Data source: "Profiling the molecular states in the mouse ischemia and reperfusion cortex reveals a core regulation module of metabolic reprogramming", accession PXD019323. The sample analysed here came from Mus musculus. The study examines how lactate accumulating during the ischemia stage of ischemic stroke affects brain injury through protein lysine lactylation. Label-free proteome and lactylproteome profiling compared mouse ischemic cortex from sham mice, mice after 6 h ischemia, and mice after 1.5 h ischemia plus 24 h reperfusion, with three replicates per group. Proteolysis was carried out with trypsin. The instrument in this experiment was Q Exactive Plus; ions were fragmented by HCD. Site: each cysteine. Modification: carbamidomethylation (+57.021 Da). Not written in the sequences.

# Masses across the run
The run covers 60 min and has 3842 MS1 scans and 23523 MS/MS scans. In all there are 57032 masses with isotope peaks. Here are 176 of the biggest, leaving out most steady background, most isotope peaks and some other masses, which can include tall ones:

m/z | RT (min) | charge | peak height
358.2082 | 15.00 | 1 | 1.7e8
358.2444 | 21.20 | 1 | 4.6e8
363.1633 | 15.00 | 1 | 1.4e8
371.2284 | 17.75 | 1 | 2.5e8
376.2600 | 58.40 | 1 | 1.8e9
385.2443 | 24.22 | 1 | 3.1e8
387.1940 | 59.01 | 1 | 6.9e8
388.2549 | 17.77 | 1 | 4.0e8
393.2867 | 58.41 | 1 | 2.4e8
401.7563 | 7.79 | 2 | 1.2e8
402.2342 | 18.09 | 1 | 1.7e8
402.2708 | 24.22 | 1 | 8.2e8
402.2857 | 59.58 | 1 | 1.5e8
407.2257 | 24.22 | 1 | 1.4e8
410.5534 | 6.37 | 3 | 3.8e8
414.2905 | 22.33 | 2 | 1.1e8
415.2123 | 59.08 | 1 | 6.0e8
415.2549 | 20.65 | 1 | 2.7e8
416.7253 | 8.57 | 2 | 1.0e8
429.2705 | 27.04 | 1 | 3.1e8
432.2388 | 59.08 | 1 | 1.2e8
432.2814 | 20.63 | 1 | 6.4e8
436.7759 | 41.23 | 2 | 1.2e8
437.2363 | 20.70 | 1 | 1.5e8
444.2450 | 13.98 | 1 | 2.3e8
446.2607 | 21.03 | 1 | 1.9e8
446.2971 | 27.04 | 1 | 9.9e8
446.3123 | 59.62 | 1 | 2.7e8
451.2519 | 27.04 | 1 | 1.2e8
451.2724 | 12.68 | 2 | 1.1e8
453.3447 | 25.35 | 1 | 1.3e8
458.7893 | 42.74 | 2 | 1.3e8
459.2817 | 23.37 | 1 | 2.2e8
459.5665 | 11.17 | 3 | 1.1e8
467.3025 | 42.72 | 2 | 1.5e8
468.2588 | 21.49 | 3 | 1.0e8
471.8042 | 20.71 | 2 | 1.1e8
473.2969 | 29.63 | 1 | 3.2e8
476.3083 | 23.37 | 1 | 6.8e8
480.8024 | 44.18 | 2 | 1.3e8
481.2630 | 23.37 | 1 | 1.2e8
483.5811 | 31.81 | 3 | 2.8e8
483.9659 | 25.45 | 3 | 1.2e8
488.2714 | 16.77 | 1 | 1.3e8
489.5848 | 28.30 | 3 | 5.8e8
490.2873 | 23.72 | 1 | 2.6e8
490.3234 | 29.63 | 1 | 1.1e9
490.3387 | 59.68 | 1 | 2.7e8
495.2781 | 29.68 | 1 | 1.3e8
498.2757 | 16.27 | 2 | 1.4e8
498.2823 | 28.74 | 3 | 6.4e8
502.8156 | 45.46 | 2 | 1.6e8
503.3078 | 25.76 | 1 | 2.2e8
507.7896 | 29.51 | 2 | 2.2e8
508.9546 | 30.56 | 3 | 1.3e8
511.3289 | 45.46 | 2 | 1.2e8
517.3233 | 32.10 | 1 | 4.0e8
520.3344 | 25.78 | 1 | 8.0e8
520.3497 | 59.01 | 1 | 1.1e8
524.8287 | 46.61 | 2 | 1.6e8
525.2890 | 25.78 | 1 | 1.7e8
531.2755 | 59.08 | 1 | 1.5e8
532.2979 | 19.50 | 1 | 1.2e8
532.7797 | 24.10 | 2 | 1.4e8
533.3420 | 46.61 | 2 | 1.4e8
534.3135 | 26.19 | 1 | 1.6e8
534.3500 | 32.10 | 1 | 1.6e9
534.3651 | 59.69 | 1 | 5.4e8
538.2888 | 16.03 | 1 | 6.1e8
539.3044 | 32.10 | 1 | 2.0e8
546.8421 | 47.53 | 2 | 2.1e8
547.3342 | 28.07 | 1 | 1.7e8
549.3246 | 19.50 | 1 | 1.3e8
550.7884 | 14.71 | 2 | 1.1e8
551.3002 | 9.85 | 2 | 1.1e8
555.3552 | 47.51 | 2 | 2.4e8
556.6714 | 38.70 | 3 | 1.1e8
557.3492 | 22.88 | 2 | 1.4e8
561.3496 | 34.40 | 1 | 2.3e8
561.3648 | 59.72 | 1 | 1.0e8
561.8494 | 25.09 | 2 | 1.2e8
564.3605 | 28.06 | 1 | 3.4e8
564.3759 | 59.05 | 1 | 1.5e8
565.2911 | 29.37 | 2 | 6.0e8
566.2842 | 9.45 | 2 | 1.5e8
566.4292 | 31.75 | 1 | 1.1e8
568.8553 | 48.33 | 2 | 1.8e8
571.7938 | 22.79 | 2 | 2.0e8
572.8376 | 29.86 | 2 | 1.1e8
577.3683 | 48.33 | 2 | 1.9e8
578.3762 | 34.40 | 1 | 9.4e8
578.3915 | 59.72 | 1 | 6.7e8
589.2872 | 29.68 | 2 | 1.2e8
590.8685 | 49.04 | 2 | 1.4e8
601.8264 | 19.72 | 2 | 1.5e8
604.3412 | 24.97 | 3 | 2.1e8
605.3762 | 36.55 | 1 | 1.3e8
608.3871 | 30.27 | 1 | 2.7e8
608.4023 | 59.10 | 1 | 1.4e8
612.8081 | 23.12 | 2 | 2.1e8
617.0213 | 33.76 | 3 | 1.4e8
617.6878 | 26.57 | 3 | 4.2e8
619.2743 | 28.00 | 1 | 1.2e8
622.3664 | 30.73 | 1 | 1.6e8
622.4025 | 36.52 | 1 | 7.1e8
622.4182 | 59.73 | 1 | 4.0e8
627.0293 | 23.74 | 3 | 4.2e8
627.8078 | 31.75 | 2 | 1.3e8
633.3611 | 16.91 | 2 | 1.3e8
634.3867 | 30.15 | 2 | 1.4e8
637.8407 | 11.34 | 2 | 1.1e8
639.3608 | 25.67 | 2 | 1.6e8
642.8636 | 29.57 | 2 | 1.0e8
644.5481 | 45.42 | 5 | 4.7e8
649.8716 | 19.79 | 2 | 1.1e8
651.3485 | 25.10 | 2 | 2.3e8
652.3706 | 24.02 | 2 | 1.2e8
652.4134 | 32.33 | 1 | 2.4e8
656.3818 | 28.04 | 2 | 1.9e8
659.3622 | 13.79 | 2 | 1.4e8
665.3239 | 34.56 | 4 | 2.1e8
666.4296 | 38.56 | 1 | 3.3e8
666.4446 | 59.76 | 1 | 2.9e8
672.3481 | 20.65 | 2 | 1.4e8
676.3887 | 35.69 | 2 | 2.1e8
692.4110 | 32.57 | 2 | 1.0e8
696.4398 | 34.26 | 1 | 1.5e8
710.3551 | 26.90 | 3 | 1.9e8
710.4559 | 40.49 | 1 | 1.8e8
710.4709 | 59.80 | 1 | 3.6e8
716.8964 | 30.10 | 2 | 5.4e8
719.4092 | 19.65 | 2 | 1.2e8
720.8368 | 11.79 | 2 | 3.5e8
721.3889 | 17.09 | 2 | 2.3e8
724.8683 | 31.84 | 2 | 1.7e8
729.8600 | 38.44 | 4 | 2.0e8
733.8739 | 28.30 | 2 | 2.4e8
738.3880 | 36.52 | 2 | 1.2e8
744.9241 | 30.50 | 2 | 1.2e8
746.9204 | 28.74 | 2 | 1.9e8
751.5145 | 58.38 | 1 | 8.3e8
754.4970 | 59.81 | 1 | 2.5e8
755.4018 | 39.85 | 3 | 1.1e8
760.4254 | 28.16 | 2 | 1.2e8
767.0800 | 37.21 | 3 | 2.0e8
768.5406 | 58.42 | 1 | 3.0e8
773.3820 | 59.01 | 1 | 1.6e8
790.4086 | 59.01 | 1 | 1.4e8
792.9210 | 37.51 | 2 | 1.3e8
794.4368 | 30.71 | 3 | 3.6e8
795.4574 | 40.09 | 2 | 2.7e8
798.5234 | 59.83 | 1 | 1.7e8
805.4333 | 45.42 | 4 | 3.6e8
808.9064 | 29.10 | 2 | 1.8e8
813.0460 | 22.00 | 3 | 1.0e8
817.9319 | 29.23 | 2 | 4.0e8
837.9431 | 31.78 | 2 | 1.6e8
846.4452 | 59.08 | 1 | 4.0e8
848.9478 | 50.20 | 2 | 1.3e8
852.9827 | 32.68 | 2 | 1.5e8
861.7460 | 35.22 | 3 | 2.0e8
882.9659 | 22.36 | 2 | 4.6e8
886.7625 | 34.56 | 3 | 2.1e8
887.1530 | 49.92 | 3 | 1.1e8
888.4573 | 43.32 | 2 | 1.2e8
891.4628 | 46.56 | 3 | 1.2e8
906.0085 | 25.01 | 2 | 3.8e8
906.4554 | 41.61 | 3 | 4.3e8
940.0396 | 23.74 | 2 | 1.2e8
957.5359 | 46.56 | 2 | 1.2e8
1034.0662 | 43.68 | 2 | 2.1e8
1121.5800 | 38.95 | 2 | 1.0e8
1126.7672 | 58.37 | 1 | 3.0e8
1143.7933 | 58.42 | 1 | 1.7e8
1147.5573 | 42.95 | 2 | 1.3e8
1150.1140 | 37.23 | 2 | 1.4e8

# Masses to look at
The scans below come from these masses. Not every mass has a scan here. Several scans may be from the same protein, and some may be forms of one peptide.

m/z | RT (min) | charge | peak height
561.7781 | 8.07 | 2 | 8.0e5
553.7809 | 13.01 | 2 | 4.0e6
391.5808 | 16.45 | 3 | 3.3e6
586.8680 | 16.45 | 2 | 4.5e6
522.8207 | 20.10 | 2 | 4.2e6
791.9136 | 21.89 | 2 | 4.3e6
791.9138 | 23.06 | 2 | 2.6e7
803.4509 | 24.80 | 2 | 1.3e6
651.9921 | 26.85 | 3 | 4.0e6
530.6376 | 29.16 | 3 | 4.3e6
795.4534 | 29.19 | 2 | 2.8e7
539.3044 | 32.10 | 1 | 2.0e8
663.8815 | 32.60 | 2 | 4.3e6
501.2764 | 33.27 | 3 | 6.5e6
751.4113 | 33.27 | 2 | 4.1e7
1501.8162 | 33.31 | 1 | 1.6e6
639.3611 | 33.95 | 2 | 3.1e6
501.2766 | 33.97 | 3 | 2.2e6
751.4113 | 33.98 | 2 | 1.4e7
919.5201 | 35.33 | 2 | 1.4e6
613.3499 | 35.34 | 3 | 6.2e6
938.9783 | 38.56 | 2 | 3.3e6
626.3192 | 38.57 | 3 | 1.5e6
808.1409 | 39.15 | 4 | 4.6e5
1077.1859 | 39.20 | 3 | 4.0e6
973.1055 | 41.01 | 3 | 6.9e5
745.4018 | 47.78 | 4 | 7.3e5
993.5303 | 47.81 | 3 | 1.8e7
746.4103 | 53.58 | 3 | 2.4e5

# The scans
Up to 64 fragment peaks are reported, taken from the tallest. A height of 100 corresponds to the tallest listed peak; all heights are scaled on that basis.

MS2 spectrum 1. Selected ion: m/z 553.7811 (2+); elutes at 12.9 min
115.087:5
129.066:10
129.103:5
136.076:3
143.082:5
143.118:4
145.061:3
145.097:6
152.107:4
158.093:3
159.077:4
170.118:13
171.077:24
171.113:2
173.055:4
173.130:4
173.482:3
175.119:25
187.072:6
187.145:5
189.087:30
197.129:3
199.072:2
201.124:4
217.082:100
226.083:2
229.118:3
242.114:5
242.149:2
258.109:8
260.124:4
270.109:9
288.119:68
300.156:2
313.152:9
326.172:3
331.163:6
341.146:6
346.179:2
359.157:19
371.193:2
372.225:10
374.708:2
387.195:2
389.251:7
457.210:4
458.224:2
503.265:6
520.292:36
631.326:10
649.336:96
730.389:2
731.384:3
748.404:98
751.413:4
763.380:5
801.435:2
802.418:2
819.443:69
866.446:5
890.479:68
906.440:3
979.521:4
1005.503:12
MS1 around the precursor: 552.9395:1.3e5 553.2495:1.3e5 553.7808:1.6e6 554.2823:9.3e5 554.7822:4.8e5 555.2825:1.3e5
Candidates:
1) TDAAVEMK[hydroxyisobutyryl]R: 90%
Protein: Drebrin (Dbn1, Q9QXS6)
Explained peaks:
mz,ion
115.087,internal AA-CO
143.082,internal AA
143.118,internal AV-CO
158.093,y1-NH3
159.077,internal DA-CO
171.113,internal AV
175.119,y1
187.072,internal DA
189.087,a2
199.072,b2-H2O
201.124,internal VE-CO
217.082,b2
229.118,internal VE
242.149,internal AAV
258.109,internal DAA
260.124,a3
270.109,b3-H2O
288.119,b3
300.156,internal AVE
331.163,a4
341.146,b4-H2O
346.179,internal MK[hydroxyisobutyryl]
359.157,b4
371.193,internal AAVE
372.225,y2-NH3
374.708,y5++
389.251,y2
458.224,b5
520.292,y3
631.326,y4-H2O
649.336,y4
730.389,y5-H2O
731.384,y5-NH3
748.404,y5
801.435,y6-H2O
802.418,y6-NH3
819.443,y6
890.479,y7
1005.503,y8

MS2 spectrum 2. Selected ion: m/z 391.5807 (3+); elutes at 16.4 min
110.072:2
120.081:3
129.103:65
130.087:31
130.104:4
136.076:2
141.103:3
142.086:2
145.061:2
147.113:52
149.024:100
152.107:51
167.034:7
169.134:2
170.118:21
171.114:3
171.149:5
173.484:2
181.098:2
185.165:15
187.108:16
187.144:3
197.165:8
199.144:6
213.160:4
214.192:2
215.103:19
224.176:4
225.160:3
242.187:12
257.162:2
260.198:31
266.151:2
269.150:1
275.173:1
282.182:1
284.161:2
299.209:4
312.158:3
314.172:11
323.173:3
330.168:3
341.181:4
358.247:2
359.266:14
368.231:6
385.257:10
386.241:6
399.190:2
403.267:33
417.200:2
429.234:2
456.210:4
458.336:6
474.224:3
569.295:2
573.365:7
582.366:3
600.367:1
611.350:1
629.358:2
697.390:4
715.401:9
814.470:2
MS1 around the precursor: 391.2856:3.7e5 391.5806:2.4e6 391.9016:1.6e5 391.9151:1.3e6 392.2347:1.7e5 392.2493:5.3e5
Candidates:
1) KLGSK[hydroxyisobutyryl]DVVIK: 90%
Protein: Succinate--CoA ligase [ADP-forming] subunit beta, mitochondrial (Sucla2, Q9Z2I9)
Explained peaks:
mz,ion
129.103,y1-H2O
130.087,y1-NH3
130.104,y1-H2O isotope
141.103,b3-H2O++
147.113,y1
214.192,a2
224.176,b2-H2O
225.160,b2-NH3
242.187,b2
260.198,y2
282.182,b3-NH3
299.209,b3
314.172,internal DVV
358.247,a4
359.266,y3
368.231,b4-H2O
386.241,b4
399.190,internal SK[hydroxyisobutyryl]D-H2O
417.200,internal SK[hydroxyisobutyryl]D
429.234,internal K[hydroxyisobutyryl]DV
458.336,y4
474.224,internal GSK[hydroxyisobutyryl]D
573.365,y5
582.366,b5-H2O
697.390,b6-H2O
715.401,b6
814.470,b7

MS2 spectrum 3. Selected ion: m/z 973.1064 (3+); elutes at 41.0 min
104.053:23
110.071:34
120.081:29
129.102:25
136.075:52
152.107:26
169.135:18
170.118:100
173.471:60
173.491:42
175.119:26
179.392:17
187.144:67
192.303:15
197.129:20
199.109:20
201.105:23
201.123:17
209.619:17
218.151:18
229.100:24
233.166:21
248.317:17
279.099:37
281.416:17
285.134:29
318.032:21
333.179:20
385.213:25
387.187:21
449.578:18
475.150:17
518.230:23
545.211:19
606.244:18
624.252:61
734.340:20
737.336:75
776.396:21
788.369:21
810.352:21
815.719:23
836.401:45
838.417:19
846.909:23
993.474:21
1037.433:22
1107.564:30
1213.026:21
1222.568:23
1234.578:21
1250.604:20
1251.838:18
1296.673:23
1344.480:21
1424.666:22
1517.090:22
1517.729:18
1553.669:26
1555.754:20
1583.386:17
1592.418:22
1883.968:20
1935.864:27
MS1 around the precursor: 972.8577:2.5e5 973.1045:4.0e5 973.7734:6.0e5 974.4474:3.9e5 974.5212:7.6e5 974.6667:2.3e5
Candidates:
1) YDATMVEINPMVEDSDGK[hydroxyisobutyryl]VLCMDAK: 40%
2) something else: 60%
Protein: Succinate--CoA ligase [ADP-forming] subunit beta, mitochondrial (Sucla2, Q9Z2I9), if the peptide is right
Explained peaks:
mz,ion
104.053,M immonium
129.102,y1-H2O
136.075,Y immonium
201.123,y2-NH3
218.151,y2
279.099,b2
333.179,y3
387.187,internal DGK[hydroxyisobutyryl]
606.244,y5-H2O
624.252,y5
737.336,y6
836.401,y7
1107.564,y9
1424.666,y12

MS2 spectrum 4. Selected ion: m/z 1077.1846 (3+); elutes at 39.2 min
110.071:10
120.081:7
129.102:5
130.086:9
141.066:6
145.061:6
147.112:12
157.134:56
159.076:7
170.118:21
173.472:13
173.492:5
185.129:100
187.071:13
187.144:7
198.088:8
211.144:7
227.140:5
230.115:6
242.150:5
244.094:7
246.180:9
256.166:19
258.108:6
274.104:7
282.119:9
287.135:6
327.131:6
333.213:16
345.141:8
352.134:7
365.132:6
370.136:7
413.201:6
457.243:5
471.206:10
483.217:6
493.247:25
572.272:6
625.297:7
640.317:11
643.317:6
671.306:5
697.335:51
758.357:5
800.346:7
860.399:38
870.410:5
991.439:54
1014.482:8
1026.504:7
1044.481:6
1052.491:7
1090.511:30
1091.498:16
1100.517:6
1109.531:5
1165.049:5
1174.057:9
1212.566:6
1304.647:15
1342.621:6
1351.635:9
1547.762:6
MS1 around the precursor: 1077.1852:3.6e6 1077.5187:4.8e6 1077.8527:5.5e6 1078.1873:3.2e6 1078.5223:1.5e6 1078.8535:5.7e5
Candidates:
1) LAASGEGGLQELSGHFENQK[hydroxyisobutyryl]VMYGFCSVK: 90%
Protein: Drebrin (Dbn1, Q9QXS6)
Explained peaks:
mz,ion
110.071,H immonium
120.081,F immonium
129.102,y1-H2O
130.086,y1-NH3
141.066,internal AS-H2O
145.061,internal SG
147.112,y1
157.134,a2
159.076,internal AS
185.129,b2
187.071,internal GE
230.115,internal AAS
242.150,internal LQ
244.094,internal EN
246.180,y2
256.166,b3
258.108,internal QE
274.104,internal SGE
282.119,internal SGH
287.135,internal AASG
333.213,y3
345.141,internal ASGE
352.134,internal MYG
457.243,internal NQK[hydroxyisobutyryl]
493.247,y4
625.297,b8-H2O
640.317,y5
643.317,b8
697.335,y6
860.399,y7
991.439,y8
1052.491,y17++
1090.511,y9
1100.517,y18-NH3++
1109.531,b12-NH3
1165.049,y19-NH3++
1304.647,y10
1342.621,y23-NH3++

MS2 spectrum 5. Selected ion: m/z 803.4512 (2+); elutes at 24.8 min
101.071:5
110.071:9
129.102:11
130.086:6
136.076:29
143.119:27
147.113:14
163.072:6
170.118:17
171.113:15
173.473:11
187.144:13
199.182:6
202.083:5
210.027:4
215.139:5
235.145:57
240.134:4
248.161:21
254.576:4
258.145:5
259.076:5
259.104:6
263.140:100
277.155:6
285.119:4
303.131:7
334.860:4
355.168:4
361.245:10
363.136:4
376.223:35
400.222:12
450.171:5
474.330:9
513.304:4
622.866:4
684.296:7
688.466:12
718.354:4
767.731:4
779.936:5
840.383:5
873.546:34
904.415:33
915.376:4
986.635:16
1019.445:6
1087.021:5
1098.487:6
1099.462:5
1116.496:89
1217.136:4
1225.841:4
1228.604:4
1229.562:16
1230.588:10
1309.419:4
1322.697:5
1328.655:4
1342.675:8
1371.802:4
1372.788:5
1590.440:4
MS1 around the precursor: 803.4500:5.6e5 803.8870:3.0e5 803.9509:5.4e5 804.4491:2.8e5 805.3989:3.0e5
Candidates:
1) AVSSQM[Oxidation]IGQK[hydroxyisobutyryl]LITK: 90%
Protein: Succinate--CoA ligase [ADP-forming] subunit beta, mitochondrial (Sucla2, Q9Z2I9)
Explained peaks:
mz,ion
101.071,Q immonium
129.102,y1-H2O
130.086,y1-NH3
143.119,a2
147.113,y1
171.113,b2
240.134,b3-H2O
248.161,y2
258.145,b3
285.119,internal SSQ-H2O
303.131,internal SSQ
361.245,y3
363.136,internal SQM[Oxidation]
400.222,internal GQK[hydroxyisobutyryl]
474.330,y4
513.304,internal IGQK[hydroxyisobutyryl]
688.466,y5
873.546,y7
986.635,y8

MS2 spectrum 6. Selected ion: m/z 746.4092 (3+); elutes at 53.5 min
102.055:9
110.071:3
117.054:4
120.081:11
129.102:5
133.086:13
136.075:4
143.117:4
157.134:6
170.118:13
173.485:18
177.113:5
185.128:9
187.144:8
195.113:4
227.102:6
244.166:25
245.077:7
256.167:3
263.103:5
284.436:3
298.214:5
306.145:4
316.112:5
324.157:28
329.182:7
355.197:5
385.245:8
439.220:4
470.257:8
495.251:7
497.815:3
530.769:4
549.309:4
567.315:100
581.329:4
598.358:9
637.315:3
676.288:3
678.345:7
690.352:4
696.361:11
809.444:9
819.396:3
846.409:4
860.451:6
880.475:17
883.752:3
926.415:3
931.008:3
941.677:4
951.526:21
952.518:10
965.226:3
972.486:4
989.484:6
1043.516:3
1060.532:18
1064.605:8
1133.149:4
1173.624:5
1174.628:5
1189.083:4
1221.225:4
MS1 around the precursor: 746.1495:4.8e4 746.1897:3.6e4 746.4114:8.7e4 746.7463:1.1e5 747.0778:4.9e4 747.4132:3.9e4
Candidates:
1) GLK[hydroxyisobutyryl]NVFDEAILAALEPPEPK: 85%
2) something else: 15%
Protein: Cell division control protein 42 homolog (Cdc42, P60766)
Explained peaks:
mz,ion
102.055,E immonium
120.081,F immonium
129.102,y1-H2O
143.117,a2
157.134,internal AI-CO
185.128,internal AI
195.113,internal PP
227.102,internal EP
244.166,y2
245.077,internal DE
256.167,internal LAA
263.103,internal FD
298.214,internal AIL
306.145,internal EPP-H2O
316.112,internal DEA
324.157,internal EPP
329.182,internal K[hydroxyisobutyryl]N
355.197,y3-H2O
385.245,b3
470.257,y4
495.251,b8++
530.769,b9++
549.309,y5-H2O
567.315,y5
581.329,b5-NH3
598.358,b5
678.345,y6-H2O
696.361,y6
809.444,y7
860.451,b7
880.475,y8
951.526,y9
989.484,b8
1043.516,b9-NH3
1060.532,b9
1064.605,y10
1173.624,b10
1174.628,b10 isotope

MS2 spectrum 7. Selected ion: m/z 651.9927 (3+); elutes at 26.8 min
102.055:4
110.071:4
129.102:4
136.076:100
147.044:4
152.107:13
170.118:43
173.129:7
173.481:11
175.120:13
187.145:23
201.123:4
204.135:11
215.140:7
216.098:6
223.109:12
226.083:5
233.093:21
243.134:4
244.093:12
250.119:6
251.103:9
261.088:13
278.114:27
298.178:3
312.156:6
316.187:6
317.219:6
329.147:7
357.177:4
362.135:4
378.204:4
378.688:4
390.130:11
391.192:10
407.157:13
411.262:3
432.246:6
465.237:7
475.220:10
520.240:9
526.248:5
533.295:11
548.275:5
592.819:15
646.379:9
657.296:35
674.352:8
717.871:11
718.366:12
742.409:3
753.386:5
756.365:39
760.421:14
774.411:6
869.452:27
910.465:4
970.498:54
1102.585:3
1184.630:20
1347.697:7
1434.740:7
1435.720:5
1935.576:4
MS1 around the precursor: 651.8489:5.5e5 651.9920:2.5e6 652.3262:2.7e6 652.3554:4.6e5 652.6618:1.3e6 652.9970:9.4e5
Candidates:
1) YNELSYK[hydroxyisobutyryl]TIVHESER: 90%
Protein: COP9 signalosome complex subunit 4 (Cops4, O88544)
Explained peaks:
mz,ion
102.055,E immonium
110.071,H immonium
136.076,Y immonium
173.129,internal LS-CO
175.120,y1
187.145,internal TI-CO
201.123,internal LS
215.140,internal TI
216.098,internal NE-CO
223.109,internal SY-CO
226.083,internal NE-H2O
233.093,internal SY-H2O
243.134,internal EL
244.093,internal NE
250.119,a2
251.103,internal SY
261.088,b2-NH3
278.114,b2
298.178,internal K[hydroxyisobutyryl]T-H2O
316.187,internal K[hydroxyisobutyryl]T
357.177,internal NEL
378.204,internal YK[hydroxyisobutyryl]
378.688,y6++
390.130,b3-NH3
391.192,y3
407.157,b3
465.237,internal SYK[hydroxyisobutyryl]
520.240,b4
592.819,y9++
657.296,y5
674.352,y10++
717.871,b11++
718.366,b11++ isotope
756.365,y6
774.411,y12++
869.452,y7
970.498,y8
1184.630,y9
1347.697,y10
1434.740,b11

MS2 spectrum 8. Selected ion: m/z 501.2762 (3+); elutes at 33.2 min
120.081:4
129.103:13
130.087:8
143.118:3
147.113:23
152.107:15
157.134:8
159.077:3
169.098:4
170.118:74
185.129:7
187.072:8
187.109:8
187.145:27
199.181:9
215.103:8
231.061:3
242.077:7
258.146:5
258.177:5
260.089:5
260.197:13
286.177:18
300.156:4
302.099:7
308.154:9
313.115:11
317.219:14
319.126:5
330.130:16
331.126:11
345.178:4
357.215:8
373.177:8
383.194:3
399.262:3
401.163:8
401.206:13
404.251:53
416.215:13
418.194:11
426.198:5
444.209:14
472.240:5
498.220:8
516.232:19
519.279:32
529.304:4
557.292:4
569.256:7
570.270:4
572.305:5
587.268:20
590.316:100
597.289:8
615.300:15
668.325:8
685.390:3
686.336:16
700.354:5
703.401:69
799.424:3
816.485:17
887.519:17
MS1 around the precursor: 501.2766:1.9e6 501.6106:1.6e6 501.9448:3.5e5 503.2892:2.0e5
Candidates:
1) VDDAK[hydroxyisobutyryl]ALIADSGLK: 90%
Protein: Succinate--CoA ligase [ADP-forming] subunit beta, mitochondrial (Sucla2, Q9Z2I9)
Explained peaks:
mz,ion
129.103,y1-H2O
130.087,y1-NH3
147.113,y1
157.134,internal AL-CO
159.077,internal DA-CO
185.129,internal AL
187.072,internal DA
187.109,a2
215.103,b2
231.061,internal DD
242.077,internal DSG-H2O
258.146,internal SGL
260.089,internal DSG
260.197,y2
286.177,internal AK[hydroxyisobutyryl]
300.156,internal IAD
302.099,internal DDA
308.154,b5++
317.219,y3
330.130,b3
331.126,internal ADSG
357.215,internal AK[hydroxyisobutyryl]A
399.262,internal K[hydroxyisobutyryl]AL
401.163,b4
401.206,internal DAK[hydroxyisobutyryl]
404.251,y4
472.240,internal DAK[hydroxyisobutyryl]A
516.232,internal DDAK[hydroxyisobutyryl]
519.279,y5
572.305,y6-H2O
590.316,y6
597.289,b5-H2O
615.300,b5
668.325,b6-H2O
685.390,y7-H2O
686.336,b6
703.401,y7
799.424,b7
816.485,y8
887.519,y9

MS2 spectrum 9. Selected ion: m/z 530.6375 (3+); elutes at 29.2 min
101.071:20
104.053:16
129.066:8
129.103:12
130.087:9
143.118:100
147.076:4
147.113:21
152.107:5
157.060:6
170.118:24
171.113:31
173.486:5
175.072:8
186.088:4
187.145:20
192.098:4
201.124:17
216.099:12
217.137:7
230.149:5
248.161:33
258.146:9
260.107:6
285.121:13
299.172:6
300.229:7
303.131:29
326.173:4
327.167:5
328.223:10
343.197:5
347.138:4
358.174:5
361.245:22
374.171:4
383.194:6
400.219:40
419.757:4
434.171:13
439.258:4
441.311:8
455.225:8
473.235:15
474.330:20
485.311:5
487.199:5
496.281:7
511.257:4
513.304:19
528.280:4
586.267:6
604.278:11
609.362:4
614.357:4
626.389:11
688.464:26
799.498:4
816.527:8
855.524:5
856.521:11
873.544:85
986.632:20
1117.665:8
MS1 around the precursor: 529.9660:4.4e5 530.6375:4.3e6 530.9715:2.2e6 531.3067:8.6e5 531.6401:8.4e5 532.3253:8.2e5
Relative to scan 5, the neutral mass is about 16.00 Da lighter. Recurring here: scan 5's b3, y1, y2, y3, y4, y5, y7 and y8.
Candidates:
1) AVSSQMIGQK[hydroxyisobutyryl]LITK: 90%
Protein: Succinate--CoA ligase [ADP-forming] subunit beta, mitochondrial (Sucla2, Q9Z2I9)
Explained peaks:
mz,ion
101.071,Q immonium
104.053,M immonium
129.103,y1-H2O
130.087,y1-NH3
143.118,a2
147.076,internal SS-CO
147.113,y1
157.060,internal SS-H2O
171.113,b2
175.072,internal SS
186.088,internal GQ
216.099,internal SQ
230.149,a3
248.161,y2
258.146,b3
260.107,internal QM
285.121,internal SSQ-H2O
299.172,internal IGQ
300.229,internal K[hydroxyisobutyryl]L-CO
303.131,internal SSQ
327.167,b4-H2O
328.223,internal K[hydroxyisobutyryl]L
343.197,internal QK[hydroxyisobutyryl]
347.138,internal SQM
361.245,y3
400.219,internal GQK[hydroxyisobutyryl]
434.171,internal SSQM
441.311,internal K[hydroxyisobutyryl]LI
455.225,b5-H2O
473.235,b5
474.330,y4
485.311,y8-NH3++
513.304,internal IGQK[hydroxyisobutyryl]
586.267,b6-H2O
604.278,b6
614.357,y10-H2O++
688.464,y5
799.498,y6-NH3
816.527,y6
855.524,y7-H2O
856.521,y7-NH3
873.544,y7
986.632,y8
1117.665,y9

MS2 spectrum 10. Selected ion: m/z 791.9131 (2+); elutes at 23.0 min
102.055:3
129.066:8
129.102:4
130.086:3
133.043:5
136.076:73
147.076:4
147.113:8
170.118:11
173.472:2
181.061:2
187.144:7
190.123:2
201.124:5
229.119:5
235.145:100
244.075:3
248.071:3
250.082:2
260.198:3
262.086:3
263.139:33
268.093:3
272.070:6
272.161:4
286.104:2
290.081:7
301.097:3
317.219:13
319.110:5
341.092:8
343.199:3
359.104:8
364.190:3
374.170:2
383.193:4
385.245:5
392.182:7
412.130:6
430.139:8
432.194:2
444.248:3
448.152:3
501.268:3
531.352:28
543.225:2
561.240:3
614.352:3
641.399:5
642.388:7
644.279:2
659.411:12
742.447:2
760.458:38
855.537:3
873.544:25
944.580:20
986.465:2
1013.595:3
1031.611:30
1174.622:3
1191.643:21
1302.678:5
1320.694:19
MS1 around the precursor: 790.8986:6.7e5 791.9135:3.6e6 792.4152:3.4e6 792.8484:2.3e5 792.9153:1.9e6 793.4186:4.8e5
Candidates:
1) YVECSALTQK[hydroxyisobutyryl]GLK: 90%
Protein: Cell division control protein 42 homolog (Cdc42, P60766) (or a close relative)
Explained peaks:
mz,ion
102.055,E immonium
129.102,y1-H2O
130.086,y1-NH3
133.043,C(cam) immonium
136.076,Y immonium
147.113,y1
201.124,internal VE-CO
229.119,internal VE
235.145,a2
248.071,internal CS
260.198,y2
262.086,internal EC-CO
263.139,b2
272.070,internal EC-H2O
272.161,internal K[hydroxyisobutyryl]G
290.081,internal EC
301.097,internal CSA-H2O
317.219,y3
319.110,internal CSA
343.199,internal QK[hydroxyisobutyryl]
364.190,a3
374.170,b3-H2O
385.245,internal K[hydroxyisobutyryl]GL
392.182,b3
432.194,internal CSAL
444.248,internal TQK[hydroxyisobutyryl]
448.152,internal ECSA
501.268,internal TQK[hydroxyisobutyryl]G
531.352,y4
642.388,y5-NH3
659.411,y5
742.447,y6-H2O
760.458,y6
855.537,y7-H2O
873.544,y7
944.580,y8
1013.595,y9-H2O
1031.611,y9
1174.622,y10-NH3
1191.643,y10
1302.678,y11-H2O
1320.694,y11

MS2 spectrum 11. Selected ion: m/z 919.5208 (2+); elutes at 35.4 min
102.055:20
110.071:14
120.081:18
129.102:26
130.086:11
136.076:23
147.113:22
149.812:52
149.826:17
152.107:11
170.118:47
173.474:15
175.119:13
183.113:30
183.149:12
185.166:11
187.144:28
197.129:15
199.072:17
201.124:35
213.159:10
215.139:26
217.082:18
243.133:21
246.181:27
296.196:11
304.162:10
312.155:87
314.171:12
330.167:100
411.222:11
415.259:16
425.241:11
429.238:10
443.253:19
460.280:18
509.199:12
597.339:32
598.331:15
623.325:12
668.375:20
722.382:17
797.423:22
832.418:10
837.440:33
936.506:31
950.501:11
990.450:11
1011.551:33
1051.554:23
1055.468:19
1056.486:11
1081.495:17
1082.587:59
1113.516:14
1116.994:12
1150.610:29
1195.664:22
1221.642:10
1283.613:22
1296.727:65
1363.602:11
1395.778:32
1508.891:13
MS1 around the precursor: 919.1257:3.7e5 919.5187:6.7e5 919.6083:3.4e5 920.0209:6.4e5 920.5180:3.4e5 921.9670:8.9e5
Candidates:
1) LSEIVTLAK[hydroxyisobutyryl]EAHVDVK: 90%
Protein: Succinate--CoA ligase [ADP-forming] subunit beta, mitochondrial (Sucla2, Q9Z2I9)
Explained peaks:
mz,ion
102.055,E immonium
110.071,H immonium
129.102,y1-H2O
130.086,y1-NH3
147.113,y1
183.113,b2-H2O
185.166,internal IV-CO
187.144,internal TL-CO
197.129,internal TL-H2O
199.072,internal SE-H2O
201.124,b2
213.159,internal IV
215.139,internal TL
217.082,internal SE
243.133,internal EI
246.181,y2
312.155,b3-H2O
314.171,internal VDV
330.167,b3
415.259,a4
425.241,b4-H2O
429.238,internal SEIV
443.253,b4
460.280,y4
597.339,y5
598.331,y10++
668.375,y6
797.423,y7
1011.551,y8
1082.587,y9
1195.664,y10
1296.727,y11
1395.778,y12
1508.891,y13

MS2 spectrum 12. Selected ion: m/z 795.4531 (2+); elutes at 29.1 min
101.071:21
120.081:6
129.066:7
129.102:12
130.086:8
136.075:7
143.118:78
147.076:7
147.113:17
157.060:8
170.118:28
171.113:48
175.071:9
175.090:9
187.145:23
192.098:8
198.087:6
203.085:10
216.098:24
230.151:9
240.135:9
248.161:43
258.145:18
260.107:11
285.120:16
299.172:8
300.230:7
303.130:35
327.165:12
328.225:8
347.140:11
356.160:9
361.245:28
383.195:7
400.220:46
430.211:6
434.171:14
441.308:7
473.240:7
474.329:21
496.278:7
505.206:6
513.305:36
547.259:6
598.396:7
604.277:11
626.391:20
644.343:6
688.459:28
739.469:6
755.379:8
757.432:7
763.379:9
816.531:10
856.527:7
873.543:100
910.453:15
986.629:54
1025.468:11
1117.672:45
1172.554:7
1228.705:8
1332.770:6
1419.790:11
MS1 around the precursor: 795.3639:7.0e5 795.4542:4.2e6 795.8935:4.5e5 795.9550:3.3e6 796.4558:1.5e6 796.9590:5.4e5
Same neutral mass as scan 9, in a different charge state and at about the same time. The peaks in common include scan 9's y1, y2, y3, y4, y5, y7, y8 and y9.
Candidates:
1) AVSSQMIGQK[hydroxyisobutyryl]LITK: 90%
Protein: Succinate--CoA ligase [ADP-forming] subunit beta, mitochondrial (Sucla2, Q9Z2I9)
Explained peaks:
mz,ion
101.071,Q immonium
129.102,y1-H2O
130.086,y1-NH3
143.118,a2
147.076,internal SS-CO
147.113,y1
157.060,internal SS-H2O
171.113,b2
175.071,internal SS
198.087,internal SQ-H2O
216.098,internal SQ
230.151,a3
240.135,b3-H2O
248.161,y2
258.145,b3
260.107,internal QM
285.120,internal SSQ-H2O
299.172,internal IGQ
300.230,internal K[hydroxyisobutyryl]L-CO
303.130,internal SSQ
327.165,b4-H2O
328.225,internal K[hydroxyisobutyryl]L
347.140,internal SQM
361.245,y3
400.220,internal GQK[hydroxyisobutyryl]
430.211,internal QMIG
434.171,internal SSQM
441.308,internal K[hydroxyisobutyryl]LI
473.240,b5
474.329,y4
513.305,internal IGQK[hydroxyisobutyryl]
604.277,b6
688.459,y5
873.543,y7
986.629,y8
1117.672,y9
1228.705,y10-NH3
1332.770,y11
1419.790,y12

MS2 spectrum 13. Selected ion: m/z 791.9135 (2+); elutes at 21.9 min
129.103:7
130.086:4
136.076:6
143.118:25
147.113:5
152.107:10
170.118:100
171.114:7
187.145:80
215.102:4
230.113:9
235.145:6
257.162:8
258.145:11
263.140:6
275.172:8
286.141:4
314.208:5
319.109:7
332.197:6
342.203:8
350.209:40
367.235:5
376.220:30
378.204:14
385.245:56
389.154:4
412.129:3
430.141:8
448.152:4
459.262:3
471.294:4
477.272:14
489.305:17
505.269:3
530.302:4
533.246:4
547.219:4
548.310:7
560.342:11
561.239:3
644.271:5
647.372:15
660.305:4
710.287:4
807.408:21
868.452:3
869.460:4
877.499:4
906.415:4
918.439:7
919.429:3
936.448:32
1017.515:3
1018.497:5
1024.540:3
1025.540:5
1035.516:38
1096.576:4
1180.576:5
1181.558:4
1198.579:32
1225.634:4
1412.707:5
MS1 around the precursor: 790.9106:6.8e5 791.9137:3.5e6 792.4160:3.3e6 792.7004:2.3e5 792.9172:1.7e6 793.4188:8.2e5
Candidates:
1) AVK[hydroxyisobutyryl]YVECSALTQK: 90%
Protein: Cell division control protein 42 homolog (Cdc42, P60766)
Explained peaks:
mz,ion
129.103,y1-H2O
130.086,y1-NH3
136.076,Y immonium
143.118,a2
147.113,y1
171.114,b2
230.113,internal TQ
235.145,internal YV-CO
257.162,y2-H2O
258.145,y2-NH3
263.140,internal YV
275.172,y2
314.208,internal VK[hydroxyisobutyryl]
319.109,internal CSA
350.209,internal K[hydroxyisobutyryl]Y-CO
367.235,b3-H2O
376.220,y3
378.204,internal K[hydroxyisobutyryl]Y
385.245,b3
448.152,internal ECSA
471.294,y4-H2O
477.272,internal VK[hydroxyisobutyryl]Y
489.305,y4
530.302,b4-H2O
548.310,b4
560.342,y5
647.372,b5
807.408,y7
918.439,b7-H2O
919.429,b7-NH3
936.448,b7
1017.515,y9-H2O
1018.497,y9-NH3
1035.516,y9
1180.576,y10-H2O
1181.558,y10-NH3
1198.579,y10
1412.707,y11

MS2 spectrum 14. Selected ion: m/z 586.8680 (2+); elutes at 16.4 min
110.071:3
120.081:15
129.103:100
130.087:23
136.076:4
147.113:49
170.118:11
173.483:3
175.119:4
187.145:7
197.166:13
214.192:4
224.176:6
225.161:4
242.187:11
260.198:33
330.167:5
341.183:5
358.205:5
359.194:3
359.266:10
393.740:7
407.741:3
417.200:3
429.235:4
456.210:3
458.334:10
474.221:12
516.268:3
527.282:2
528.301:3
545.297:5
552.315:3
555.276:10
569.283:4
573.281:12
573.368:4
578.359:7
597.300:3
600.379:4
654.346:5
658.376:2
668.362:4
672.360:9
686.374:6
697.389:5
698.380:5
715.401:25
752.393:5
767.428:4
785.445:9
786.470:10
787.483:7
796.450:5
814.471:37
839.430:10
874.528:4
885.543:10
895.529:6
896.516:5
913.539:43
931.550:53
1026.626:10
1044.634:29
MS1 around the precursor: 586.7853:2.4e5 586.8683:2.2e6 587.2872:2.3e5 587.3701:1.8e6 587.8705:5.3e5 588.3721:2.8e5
Same neutral mass as scan 2, in a different charge state and at about the same time. The peaks in common include scan 2's b2, b6, b7, y1, y2, y3, y4 and y5.
Candidates:
1) KLGSK[hydroxyisobutyryl]DVVIK: 90%
Protein: Succinate--CoA ligase [ADP-forming] subunit beta, mitochondrial (Sucla2, Q9Z2I9)
Explained peaks:
mz,ion
129.103,y1-H2O
130.087,y1-NH3
147.113,y1
214.192,a2
224.176,b2-H2O
225.161,b2-NH3
242.187,b2
260.198,y2
330.167,internal K[hydroxyisobutyryl]D
341.183,internal GSK[hydroxyisobutyryl]-H2O
358.205,b6++
359.194,internal GSK[hydroxyisobutyryl]
359.266,y3
407.741,b7++
417.200,internal SK[hydroxyisobutyryl]D
429.235,internal K[hydroxyisobutyryl]DV
458.334,y4
474.221,internal GSK[hydroxyisobutyryl]D
516.268,internal SK[hydroxyisobutyryl]DV
528.301,internal K[hydroxyisobutyryl]DVV
573.368,y5
578.359,precursor-NH3++
600.379,b5
697.389,b6-H2O
698.380,b6-NH3
715.401,b6
786.470,a7
814.471,b7
874.528,y7
885.543,a8
895.529,b8-H2O
896.516,b8-NH3
913.539,b8
931.550,y8
1026.626,b9
1044.634,y9

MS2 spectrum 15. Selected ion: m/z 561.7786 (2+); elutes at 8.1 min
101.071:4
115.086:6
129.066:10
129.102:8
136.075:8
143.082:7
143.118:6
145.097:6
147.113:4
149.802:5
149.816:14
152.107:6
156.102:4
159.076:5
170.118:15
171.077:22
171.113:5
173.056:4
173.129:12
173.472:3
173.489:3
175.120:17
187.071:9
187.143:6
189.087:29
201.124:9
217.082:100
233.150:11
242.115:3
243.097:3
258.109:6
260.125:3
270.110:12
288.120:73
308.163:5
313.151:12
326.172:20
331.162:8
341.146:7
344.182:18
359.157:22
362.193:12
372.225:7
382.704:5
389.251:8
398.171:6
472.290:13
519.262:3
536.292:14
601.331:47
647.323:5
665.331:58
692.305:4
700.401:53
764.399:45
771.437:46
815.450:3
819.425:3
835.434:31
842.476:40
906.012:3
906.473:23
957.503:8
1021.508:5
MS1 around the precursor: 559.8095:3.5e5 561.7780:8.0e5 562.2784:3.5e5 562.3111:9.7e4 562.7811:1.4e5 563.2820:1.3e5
Compared with scan 1, the neutral mass is about 15.99 Da heavier. Recurring here: scan 1's b2, b3, b4, y1 and y2. Shifted by that mass, divided by the ion's charge: that scan's y3 to 536.292, y4 to 665.331, y5 to 764.399, y5++ to 382.704, y6 to 835.434.
Candidates:
1) TDAAVEM[Oxidation]K[hydroxyisobutyryl]R: 90%
Protein: Drebrin (Dbn1, Q9QXS6)
Explained peaks:
mz,ion
115.086,internal AA-CO
143.082,internal AA
143.118,internal AV-CO
159.076,internal DA-CO
171.113,internal AV
175.120,y1
187.071,internal DA
189.087,a2
217.082,b2
258.109,internal DAA
260.125,a3
270.110,b3-H2O
288.120,b3
331.162,a4
341.146,b4-H2O
359.157,b4
372.225,y2-NH3
382.704,y5++
389.251,y2
472.290,y3-CH4SO
519.262,y3-NH3
536.292,y3
601.331,y4-CH4SO
647.323,y4-H2O
665.331,y4
700.401,y5-CH4SO
764.399,y5
771.437,y6-CH4SO
835.434,y6
842.476,y7-CH4SO
906.473,y7
957.503,y8-CH4SO
1021.508,y8

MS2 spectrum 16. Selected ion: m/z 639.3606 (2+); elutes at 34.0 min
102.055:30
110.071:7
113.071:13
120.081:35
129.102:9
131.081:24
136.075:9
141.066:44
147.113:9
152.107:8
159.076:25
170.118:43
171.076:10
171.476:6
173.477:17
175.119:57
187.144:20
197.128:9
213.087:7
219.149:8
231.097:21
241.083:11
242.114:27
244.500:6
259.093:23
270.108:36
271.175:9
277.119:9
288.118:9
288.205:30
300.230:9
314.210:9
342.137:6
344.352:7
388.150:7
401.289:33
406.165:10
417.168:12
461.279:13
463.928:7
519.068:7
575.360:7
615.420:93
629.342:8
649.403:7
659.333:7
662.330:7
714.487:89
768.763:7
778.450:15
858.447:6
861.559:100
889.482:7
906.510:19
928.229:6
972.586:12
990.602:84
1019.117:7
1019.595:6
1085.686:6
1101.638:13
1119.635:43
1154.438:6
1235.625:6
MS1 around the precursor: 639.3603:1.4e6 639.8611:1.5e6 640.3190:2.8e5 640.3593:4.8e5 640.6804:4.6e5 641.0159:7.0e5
Candidates:
1) GTEEFVK[hydroxyisobutyryl]ILR: 90%
Protein: Sodium channel regulatory subunit beta-1 (Scn1b, P97952)
Explained peaks:
mz,ion
102.055,E immonium
120.081,F immonium
131.081,a2
141.066,b2-H2O
159.076,b2
175.119,y1
213.087,internal TE-H2O
231.097,internal TE
241.083,internal EE-H2O
259.093,internal EE
270.108,b3-H2O
271.175,y2-NH3
277.119,internal EF
288.118,b3
288.205,y2
314.210,internal VK[hydroxyisobutyryl]
388.150,internal EEF-H2O
401.289,y3
406.165,internal EEF
417.168,b4
461.279,internal FVK[hydroxyisobutyryl]
615.420,y4
714.487,y5
861.559,y6
972.586,y7-H2O
990.602,y7
1101.638,y8-H2O
1119.635,y8

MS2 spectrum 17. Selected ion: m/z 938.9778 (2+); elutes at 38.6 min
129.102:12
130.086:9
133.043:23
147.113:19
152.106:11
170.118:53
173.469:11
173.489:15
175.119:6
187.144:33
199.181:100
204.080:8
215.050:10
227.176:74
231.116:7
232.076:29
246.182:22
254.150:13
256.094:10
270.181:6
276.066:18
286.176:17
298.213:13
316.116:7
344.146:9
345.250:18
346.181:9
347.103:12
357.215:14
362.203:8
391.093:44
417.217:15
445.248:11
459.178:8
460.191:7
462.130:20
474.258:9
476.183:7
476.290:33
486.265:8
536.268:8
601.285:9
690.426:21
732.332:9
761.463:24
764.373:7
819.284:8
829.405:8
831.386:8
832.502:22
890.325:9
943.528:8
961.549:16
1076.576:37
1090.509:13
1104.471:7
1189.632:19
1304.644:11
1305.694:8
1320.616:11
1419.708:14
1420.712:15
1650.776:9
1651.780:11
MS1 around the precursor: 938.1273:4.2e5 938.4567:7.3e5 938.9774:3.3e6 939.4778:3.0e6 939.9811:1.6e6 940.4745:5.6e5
Candidates:
1) ILACDDLDEAAK[hydroxyisobutyryl]MVVK: 90%
Protein: Succinate--CoA ligase [ADP-forming] subunit beta, mitochondrial (Sucla2, Q9Z2I9)
Explained peaks:
mz,ion
129.102,y1-H2O
130.086,y1-NH3
133.043,C(cam) immonium
147.113,y1
199.181,a2
204.080,internal AC-CO
227.176,b2
231.116,internal MV
232.076,internal AC
246.182,y2
276.066,internal CD
286.176,internal AK[hydroxyisobutyryl]
298.213,b3
316.116,internal DEA
344.146,internal DDL
345.250,y3
346.181,internal K[hydroxyisobutyryl]M
347.103,internal ACD
357.215,internal AAK[hydroxyisobutyryl]
391.093,internal CDD
417.217,internal AK[hydroxyisobutyryl]M
445.248,internal K[hydroxyisobutyryl]MV
462.130,internal ACDD
476.290,y4
690.426,y5
761.463,y6
832.502,y7
943.528,y8-H2O
961.549,y8
1076.576,y9
1419.708,y12
1420.712,y12 isotope
1650.776,y14
1651.780,y14 isotope

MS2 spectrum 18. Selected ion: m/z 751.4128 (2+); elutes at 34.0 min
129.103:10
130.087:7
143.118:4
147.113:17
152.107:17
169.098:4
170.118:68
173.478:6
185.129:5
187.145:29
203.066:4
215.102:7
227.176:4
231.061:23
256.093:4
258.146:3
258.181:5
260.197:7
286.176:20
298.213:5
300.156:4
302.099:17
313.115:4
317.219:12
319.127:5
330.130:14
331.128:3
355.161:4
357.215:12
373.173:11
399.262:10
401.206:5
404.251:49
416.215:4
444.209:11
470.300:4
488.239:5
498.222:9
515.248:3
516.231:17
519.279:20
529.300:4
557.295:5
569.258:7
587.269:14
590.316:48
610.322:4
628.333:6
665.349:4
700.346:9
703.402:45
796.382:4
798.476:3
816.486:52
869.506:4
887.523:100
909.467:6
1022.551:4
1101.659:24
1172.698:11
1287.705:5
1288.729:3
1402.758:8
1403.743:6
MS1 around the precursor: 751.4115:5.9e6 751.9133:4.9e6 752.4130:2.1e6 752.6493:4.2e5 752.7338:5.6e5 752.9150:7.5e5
Same neutral mass as scan 8, at another charge. The peaks in common include that scan's y2, y3, y4, y5, y6, y7, y8 and y9.
Candidates:
1) VDDAK[hydroxyisobutyryl]ALIADSGLK: 90%
Protein: Succinate--CoA ligase [ADP-forming] subunit beta, mitochondrial (Sucla2, Q9Z2I9)
Explained peaks:
mz,ion
129.103,y1-H2O
130.087,y1-NH3
147.113,y1
185.129,internal AL
203.066,internal DS
215.102,b2
227.176,internal LI
231.061,internal DD
258.146,internal SGL
258.181,internal AK[hydroxyisobutyryl]-CO
260.197,y2
286.176,internal AK[hydroxyisobutyryl]
298.213,internal ALI
300.156,internal IAD
302.099,internal DDA
317.219,y3
330.130,b3
331.128,internal ADSG
357.215,internal AK[hydroxyisobutyryl]A
373.173,internal DSGL
399.262,internal K[hydroxyisobutyryl]AL
401.206,internal DAK[hydroxyisobutyryl]
404.251,y4
470.300,internal AK[hydroxyisobutyryl]AL
516.231,internal DDAK[hydroxyisobutyryl]
519.279,y5
590.316,y6
703.402,y7
798.476,y8-H2O
816.486,y8
869.506,y9-H2O
887.523,y9
1101.659,y10
1172.698,y11
1402.758,y13

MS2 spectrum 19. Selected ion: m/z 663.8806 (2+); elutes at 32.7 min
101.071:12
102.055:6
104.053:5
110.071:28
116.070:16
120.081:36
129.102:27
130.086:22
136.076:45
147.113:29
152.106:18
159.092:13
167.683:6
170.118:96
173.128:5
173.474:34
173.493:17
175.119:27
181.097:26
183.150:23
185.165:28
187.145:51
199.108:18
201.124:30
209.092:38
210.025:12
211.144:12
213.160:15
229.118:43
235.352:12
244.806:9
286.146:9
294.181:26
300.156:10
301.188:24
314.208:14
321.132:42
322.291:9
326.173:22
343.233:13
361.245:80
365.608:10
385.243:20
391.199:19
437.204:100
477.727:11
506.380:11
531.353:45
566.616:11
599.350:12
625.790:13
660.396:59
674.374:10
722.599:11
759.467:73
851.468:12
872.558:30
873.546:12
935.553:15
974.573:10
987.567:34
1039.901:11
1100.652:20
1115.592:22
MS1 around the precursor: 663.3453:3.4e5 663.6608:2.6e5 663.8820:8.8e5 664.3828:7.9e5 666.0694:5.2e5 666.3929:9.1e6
Candidates:
1) EPIDIVEGIK[hydroxyisobutyryl]K: 90%
Protein: Succinate--CoA ligase [ADP-forming] subunit beta, mitochondrial (Sucla2, Q9Z2I9)
Explained peaks:
mz,ion
102.055,a1
129.102,y1-H2O
130.086,y1-NH3
147.113,y1
199.108,a2
209.092,b2-H2O
300.156,internal EGI
326.173,internal PID
343.233,y2-H2O
361.245,y2
385.243,internal GIK[hydroxyisobutyryl]
437.204,b4-H2O
531.353,y4
599.350,y10++
660.396,y5
759.467,y6
872.558,y7
987.567,y8
1100.652,y9

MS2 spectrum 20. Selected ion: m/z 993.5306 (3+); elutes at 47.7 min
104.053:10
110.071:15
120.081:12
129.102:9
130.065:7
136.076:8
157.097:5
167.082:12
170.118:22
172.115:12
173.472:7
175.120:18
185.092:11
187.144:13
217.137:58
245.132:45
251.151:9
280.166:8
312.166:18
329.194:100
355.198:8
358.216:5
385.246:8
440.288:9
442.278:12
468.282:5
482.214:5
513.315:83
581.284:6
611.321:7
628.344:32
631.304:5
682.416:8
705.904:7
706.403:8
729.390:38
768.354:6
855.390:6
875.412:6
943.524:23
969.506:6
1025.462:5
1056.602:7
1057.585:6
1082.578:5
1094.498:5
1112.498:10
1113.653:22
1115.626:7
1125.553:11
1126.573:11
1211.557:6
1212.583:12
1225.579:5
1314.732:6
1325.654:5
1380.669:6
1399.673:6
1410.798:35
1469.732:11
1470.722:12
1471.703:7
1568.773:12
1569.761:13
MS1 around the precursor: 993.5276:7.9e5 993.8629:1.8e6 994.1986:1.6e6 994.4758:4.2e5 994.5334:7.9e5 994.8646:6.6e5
Candidates:
1) MLISSEDVLHSWAVPSLGLK[hydroxyisobutyryl]TDAIPGR: 90%
Protein: Cytochrome c oxidase subunit 2 (Mtco2, P00405)
Explained peaks:
mz,ion
104.053,M immonium
110.071,H immonium
157.097,internal PS-CO
167.082,internal PS-H2O
175.120,y1
185.092,internal PS
217.137,a2
245.132,b2
251.151,internal LH
312.166,y3-NH3
329.194,y3
355.198,internal AVPS
358.216,b3
385.246,internal GLK[hydroxyisobutyryl]
442.278,y4
468.282,internal PSLGL
482.214,internal HSWA
513.315,y5
611.321,y6-NH3
628.344,y6
682.416,internal PSLGLK[hydroxyisobutyryl]
705.904,y13++
706.403,y13++ isotope
729.390,y7
875.412,b8
943.524,y8
1056.602,y9
1125.553,b10
1212.583,b11
1380.669,b12-H2O
1410.798,y13
1469.732,b13
1568.773,b14

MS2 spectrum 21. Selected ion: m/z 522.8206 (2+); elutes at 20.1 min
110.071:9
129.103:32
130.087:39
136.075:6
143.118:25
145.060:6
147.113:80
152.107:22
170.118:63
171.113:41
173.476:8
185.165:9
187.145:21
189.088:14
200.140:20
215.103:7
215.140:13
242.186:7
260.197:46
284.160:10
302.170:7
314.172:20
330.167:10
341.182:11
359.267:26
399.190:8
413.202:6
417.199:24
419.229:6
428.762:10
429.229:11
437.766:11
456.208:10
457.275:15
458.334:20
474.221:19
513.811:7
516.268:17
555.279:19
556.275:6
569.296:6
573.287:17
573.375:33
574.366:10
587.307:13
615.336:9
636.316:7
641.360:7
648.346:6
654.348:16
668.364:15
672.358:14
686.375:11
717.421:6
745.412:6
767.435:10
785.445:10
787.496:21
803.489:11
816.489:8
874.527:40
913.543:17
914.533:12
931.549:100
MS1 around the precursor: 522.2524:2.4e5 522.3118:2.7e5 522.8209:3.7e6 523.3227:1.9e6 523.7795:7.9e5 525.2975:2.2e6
Candidates:
1) LGSK[hydroxyisobutyryl]DVVIK: 45%
2) something else: 55%
Protein: Succinate--CoA ligase [ADP-forming] subunit beta, mitochondrial (Sucla2, Q9Z2I9), if the peptide is right
Explained peaks:
mz,ion
129.103,y1-H2O
130.087,y1-NH3
143.118,a2
145.060,internal GS
147.113,y1
171.113,b2
215.103,internal DV
242.186,y2-H2O
260.197,y2
284.160,internal SK[hydroxyisobutyryl]-H2O
302.170,internal SK[hydroxyisobutyryl]
314.172,internal DVV
330.167,internal K[hydroxyisobutyryl]D
359.267,y3
399.190,internal SK[hydroxyisobutyryl]D-H2O
417.199,internal SK[hydroxyisobutyryl]D
428.762,y7-H2O++
437.766,y7++
457.275,y8-H2O++
458.334,y4
474.221,internal GSK[hydroxyisobutyryl]D
513.811,precursor-H2O++
516.268,internal SK[hydroxyisobutyryl]DV
569.296,b5-H2O
587.307,b5
668.364,b6-H2O
686.375,b6
767.435,b7-H2O
785.445,b7
787.496,y6
874.527,y7
913.543,y8-H2O
931.549,y8

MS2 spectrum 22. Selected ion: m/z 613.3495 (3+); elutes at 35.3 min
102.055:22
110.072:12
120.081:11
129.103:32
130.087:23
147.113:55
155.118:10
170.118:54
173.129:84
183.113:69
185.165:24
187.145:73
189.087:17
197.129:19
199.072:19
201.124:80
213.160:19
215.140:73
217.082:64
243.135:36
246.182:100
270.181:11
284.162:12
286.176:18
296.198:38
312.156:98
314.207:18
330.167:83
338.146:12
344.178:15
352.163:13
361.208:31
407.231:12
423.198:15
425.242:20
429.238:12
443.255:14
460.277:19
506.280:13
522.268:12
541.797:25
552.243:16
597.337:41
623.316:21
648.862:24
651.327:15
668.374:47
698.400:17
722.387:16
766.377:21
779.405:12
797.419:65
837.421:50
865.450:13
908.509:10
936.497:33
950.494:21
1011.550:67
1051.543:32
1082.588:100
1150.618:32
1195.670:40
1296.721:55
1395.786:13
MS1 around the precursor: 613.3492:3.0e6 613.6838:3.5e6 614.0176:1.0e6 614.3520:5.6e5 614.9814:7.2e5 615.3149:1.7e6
The same neutral mass as scan 11, in a different charge state and at about the same time. Shared peaks include scan 11's y5, y6, y7, y8, y9, y10, y11 and y12.
Candidates:
1) LSEIVTLAK[hydroxyisobutyryl]EAHVDVK: 90%
Protein: Succinate--CoA ligase [ADP-forming] subunit beta, mitochondrial (Sucla2, Q9Z2I9)
Explained peaks:
mz,ion
102.055,E immonium
110.072,H immonium
129.103,y1-H2O
130.087,y1-NH3
147.113,y1
173.129,a2
183.113,b2-H2O
185.165,internal IV-CO
187.145,internal TL-CO
189.087,internal SE-CO
197.129,internal TL-H2O
199.072,internal SE-H2O
201.124,b2
213.160,internal IV
215.140,internal TL
217.082,internal SE
243.135,internal EI
246.182,y2
286.176,internal AK[hydroxyisobutyryl]
296.198,internal IVT-H2O
312.156,b3-H2O
314.207,internal IVT
330.167,b3
338.146,internal EAH
352.163,internal HVD
361.208,y3
423.198,internal AHVD
425.242,b4-H2O
429.238,internal SEIV
443.255,b4
460.277,y4
506.280,y8++
541.797,y9++
597.337,y5
648.862,y11++
668.374,y6
698.400,y12++
779.405,y7-H2O
797.419,y7
1011.550,y8
1082.588,y9
1195.670,y10
1296.721,y11
1395.786,y12

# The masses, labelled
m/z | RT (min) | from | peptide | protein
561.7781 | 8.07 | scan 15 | TDAAVEM[Oxidation]K[hydroxyisobutyryl]R | Dbn1
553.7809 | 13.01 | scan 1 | TDAAVEMK[hydroxyisobutyryl]R | Dbn1
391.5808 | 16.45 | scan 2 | KLGSK[hydroxyisobutyryl]DVVIK | Sucla2
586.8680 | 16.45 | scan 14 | KLGSK[hydroxyisobutyryl]DVVIK | Sucla2
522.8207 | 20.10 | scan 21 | LGSK[hydroxyisobutyryl]DVVIK (only a guess) | Sucla2, if the peptide is right
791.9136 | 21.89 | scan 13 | AVK[hydroxyisobutyryl]YVECSALTQK | Cdc42
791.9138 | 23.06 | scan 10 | YVECSALTQK[hydroxyisobutyryl]GLK | Cdc42 (or a close relative)
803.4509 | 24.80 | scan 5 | AVSSQM[Oxidation]IGQK[hydroxyisobutyryl]LITK | Sucla2
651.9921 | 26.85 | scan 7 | YNELSYK[hydroxyisobutyryl]TIVHESER | Cops4
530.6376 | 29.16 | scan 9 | AVSSQMIGQK[hydroxyisobutyryl]LITK | Sucla2
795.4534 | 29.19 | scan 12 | AVSSQMIGQK[hydroxyisobutyryl]LITK | Sucla2
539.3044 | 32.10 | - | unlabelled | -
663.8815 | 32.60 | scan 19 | EPIDIVEGIK[hydroxyisobutyryl]K | Sucla2
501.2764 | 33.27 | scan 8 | VDDAK[hydroxyisobutyryl]ALIADSGLK | Sucla2
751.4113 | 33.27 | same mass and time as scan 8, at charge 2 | VDDAK[hydroxyisobutyryl]ALIADSGLK | Sucla2
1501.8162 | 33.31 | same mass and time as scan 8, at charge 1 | VDDAK[hydroxyisobutyryl]ALIADSGLK | Sucla2
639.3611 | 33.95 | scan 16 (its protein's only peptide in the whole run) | GTEEFVK[hydroxyisobutyryl]ILR | Scn1b (rests on one peptide)
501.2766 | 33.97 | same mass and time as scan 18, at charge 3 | VDDAK[hydroxyisobutyryl]ALIADSGLK | Sucla2
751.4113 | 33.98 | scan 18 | VDDAK[hydroxyisobutyryl]ALIADSGLK | Sucla2
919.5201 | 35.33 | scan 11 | LSEIVTLAK[hydroxyisobutyryl]EAHVDVK | Sucla2
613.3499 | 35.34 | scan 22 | LSEIVTLAK[hydroxyisobutyryl]EAHVDVK | Sucla2
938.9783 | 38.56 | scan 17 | ILACDDLDEAAK[hydroxyisobutyryl]MVVK | Sucla2
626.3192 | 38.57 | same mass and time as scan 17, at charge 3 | ILACDDLDEAAK[hydroxyisobutyryl]MVVK | Sucla2
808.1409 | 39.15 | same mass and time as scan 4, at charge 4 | LAASGEGGLQELSGHFENQK[hydroxyisobutyryl]VMYGFCSVK | Dbn1
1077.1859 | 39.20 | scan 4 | LAASGEGGLQELSGHFENQK[hydroxyisobutyryl]VMYGFCSVK | Dbn1
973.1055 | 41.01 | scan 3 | YDATMVEINPMVEDSDGK[hydroxyisobutyryl]VLCMDAK (only a guess) | Sucla2, if the peptide is right
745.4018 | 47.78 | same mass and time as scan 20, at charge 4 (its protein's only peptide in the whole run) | MLISSEDVLHSWAVPSLGLK[hydroxyisobutyryl]TDAIPGR | Mtco2 (rests on one peptide)
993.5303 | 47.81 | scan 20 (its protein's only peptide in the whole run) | MLISSEDVLHSWAVPSLGLK[hydroxyisobutyryl]TDAIPGR | Mtco2 (rests on one peptide)
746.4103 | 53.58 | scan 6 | GLK[hydroxyisobutyryl]NVFDEAILAALEPPEPK | Cdc42

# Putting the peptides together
- Scans 1, 4 and 15: 2 peptides of Drebrin (Dbn1, Q9QXS6). These scans cover residues 43-71 and 166-174 of its 706 residues.
- Scans 2, 5, 8, 9, 11, 12, 14, 17, 18, 19 and 22: 6 peptides of Succinate--CoA ligase [ADP-forming] subunit beta, mitochondrial (Sucla2, Q9Z2I9). These scans cover residues 89-98, 130-143, 206-216 and 413-458 of its 463 residues. Scans 3 and 21 may belong here too.
- Scans 6, 10 and 13: 3 peptides of Cell division control protein 42 homolog (Cdc42, P60766). These scans cover residues 151-183 of its 191 residues. 1 of the peptides could also come from a close relative.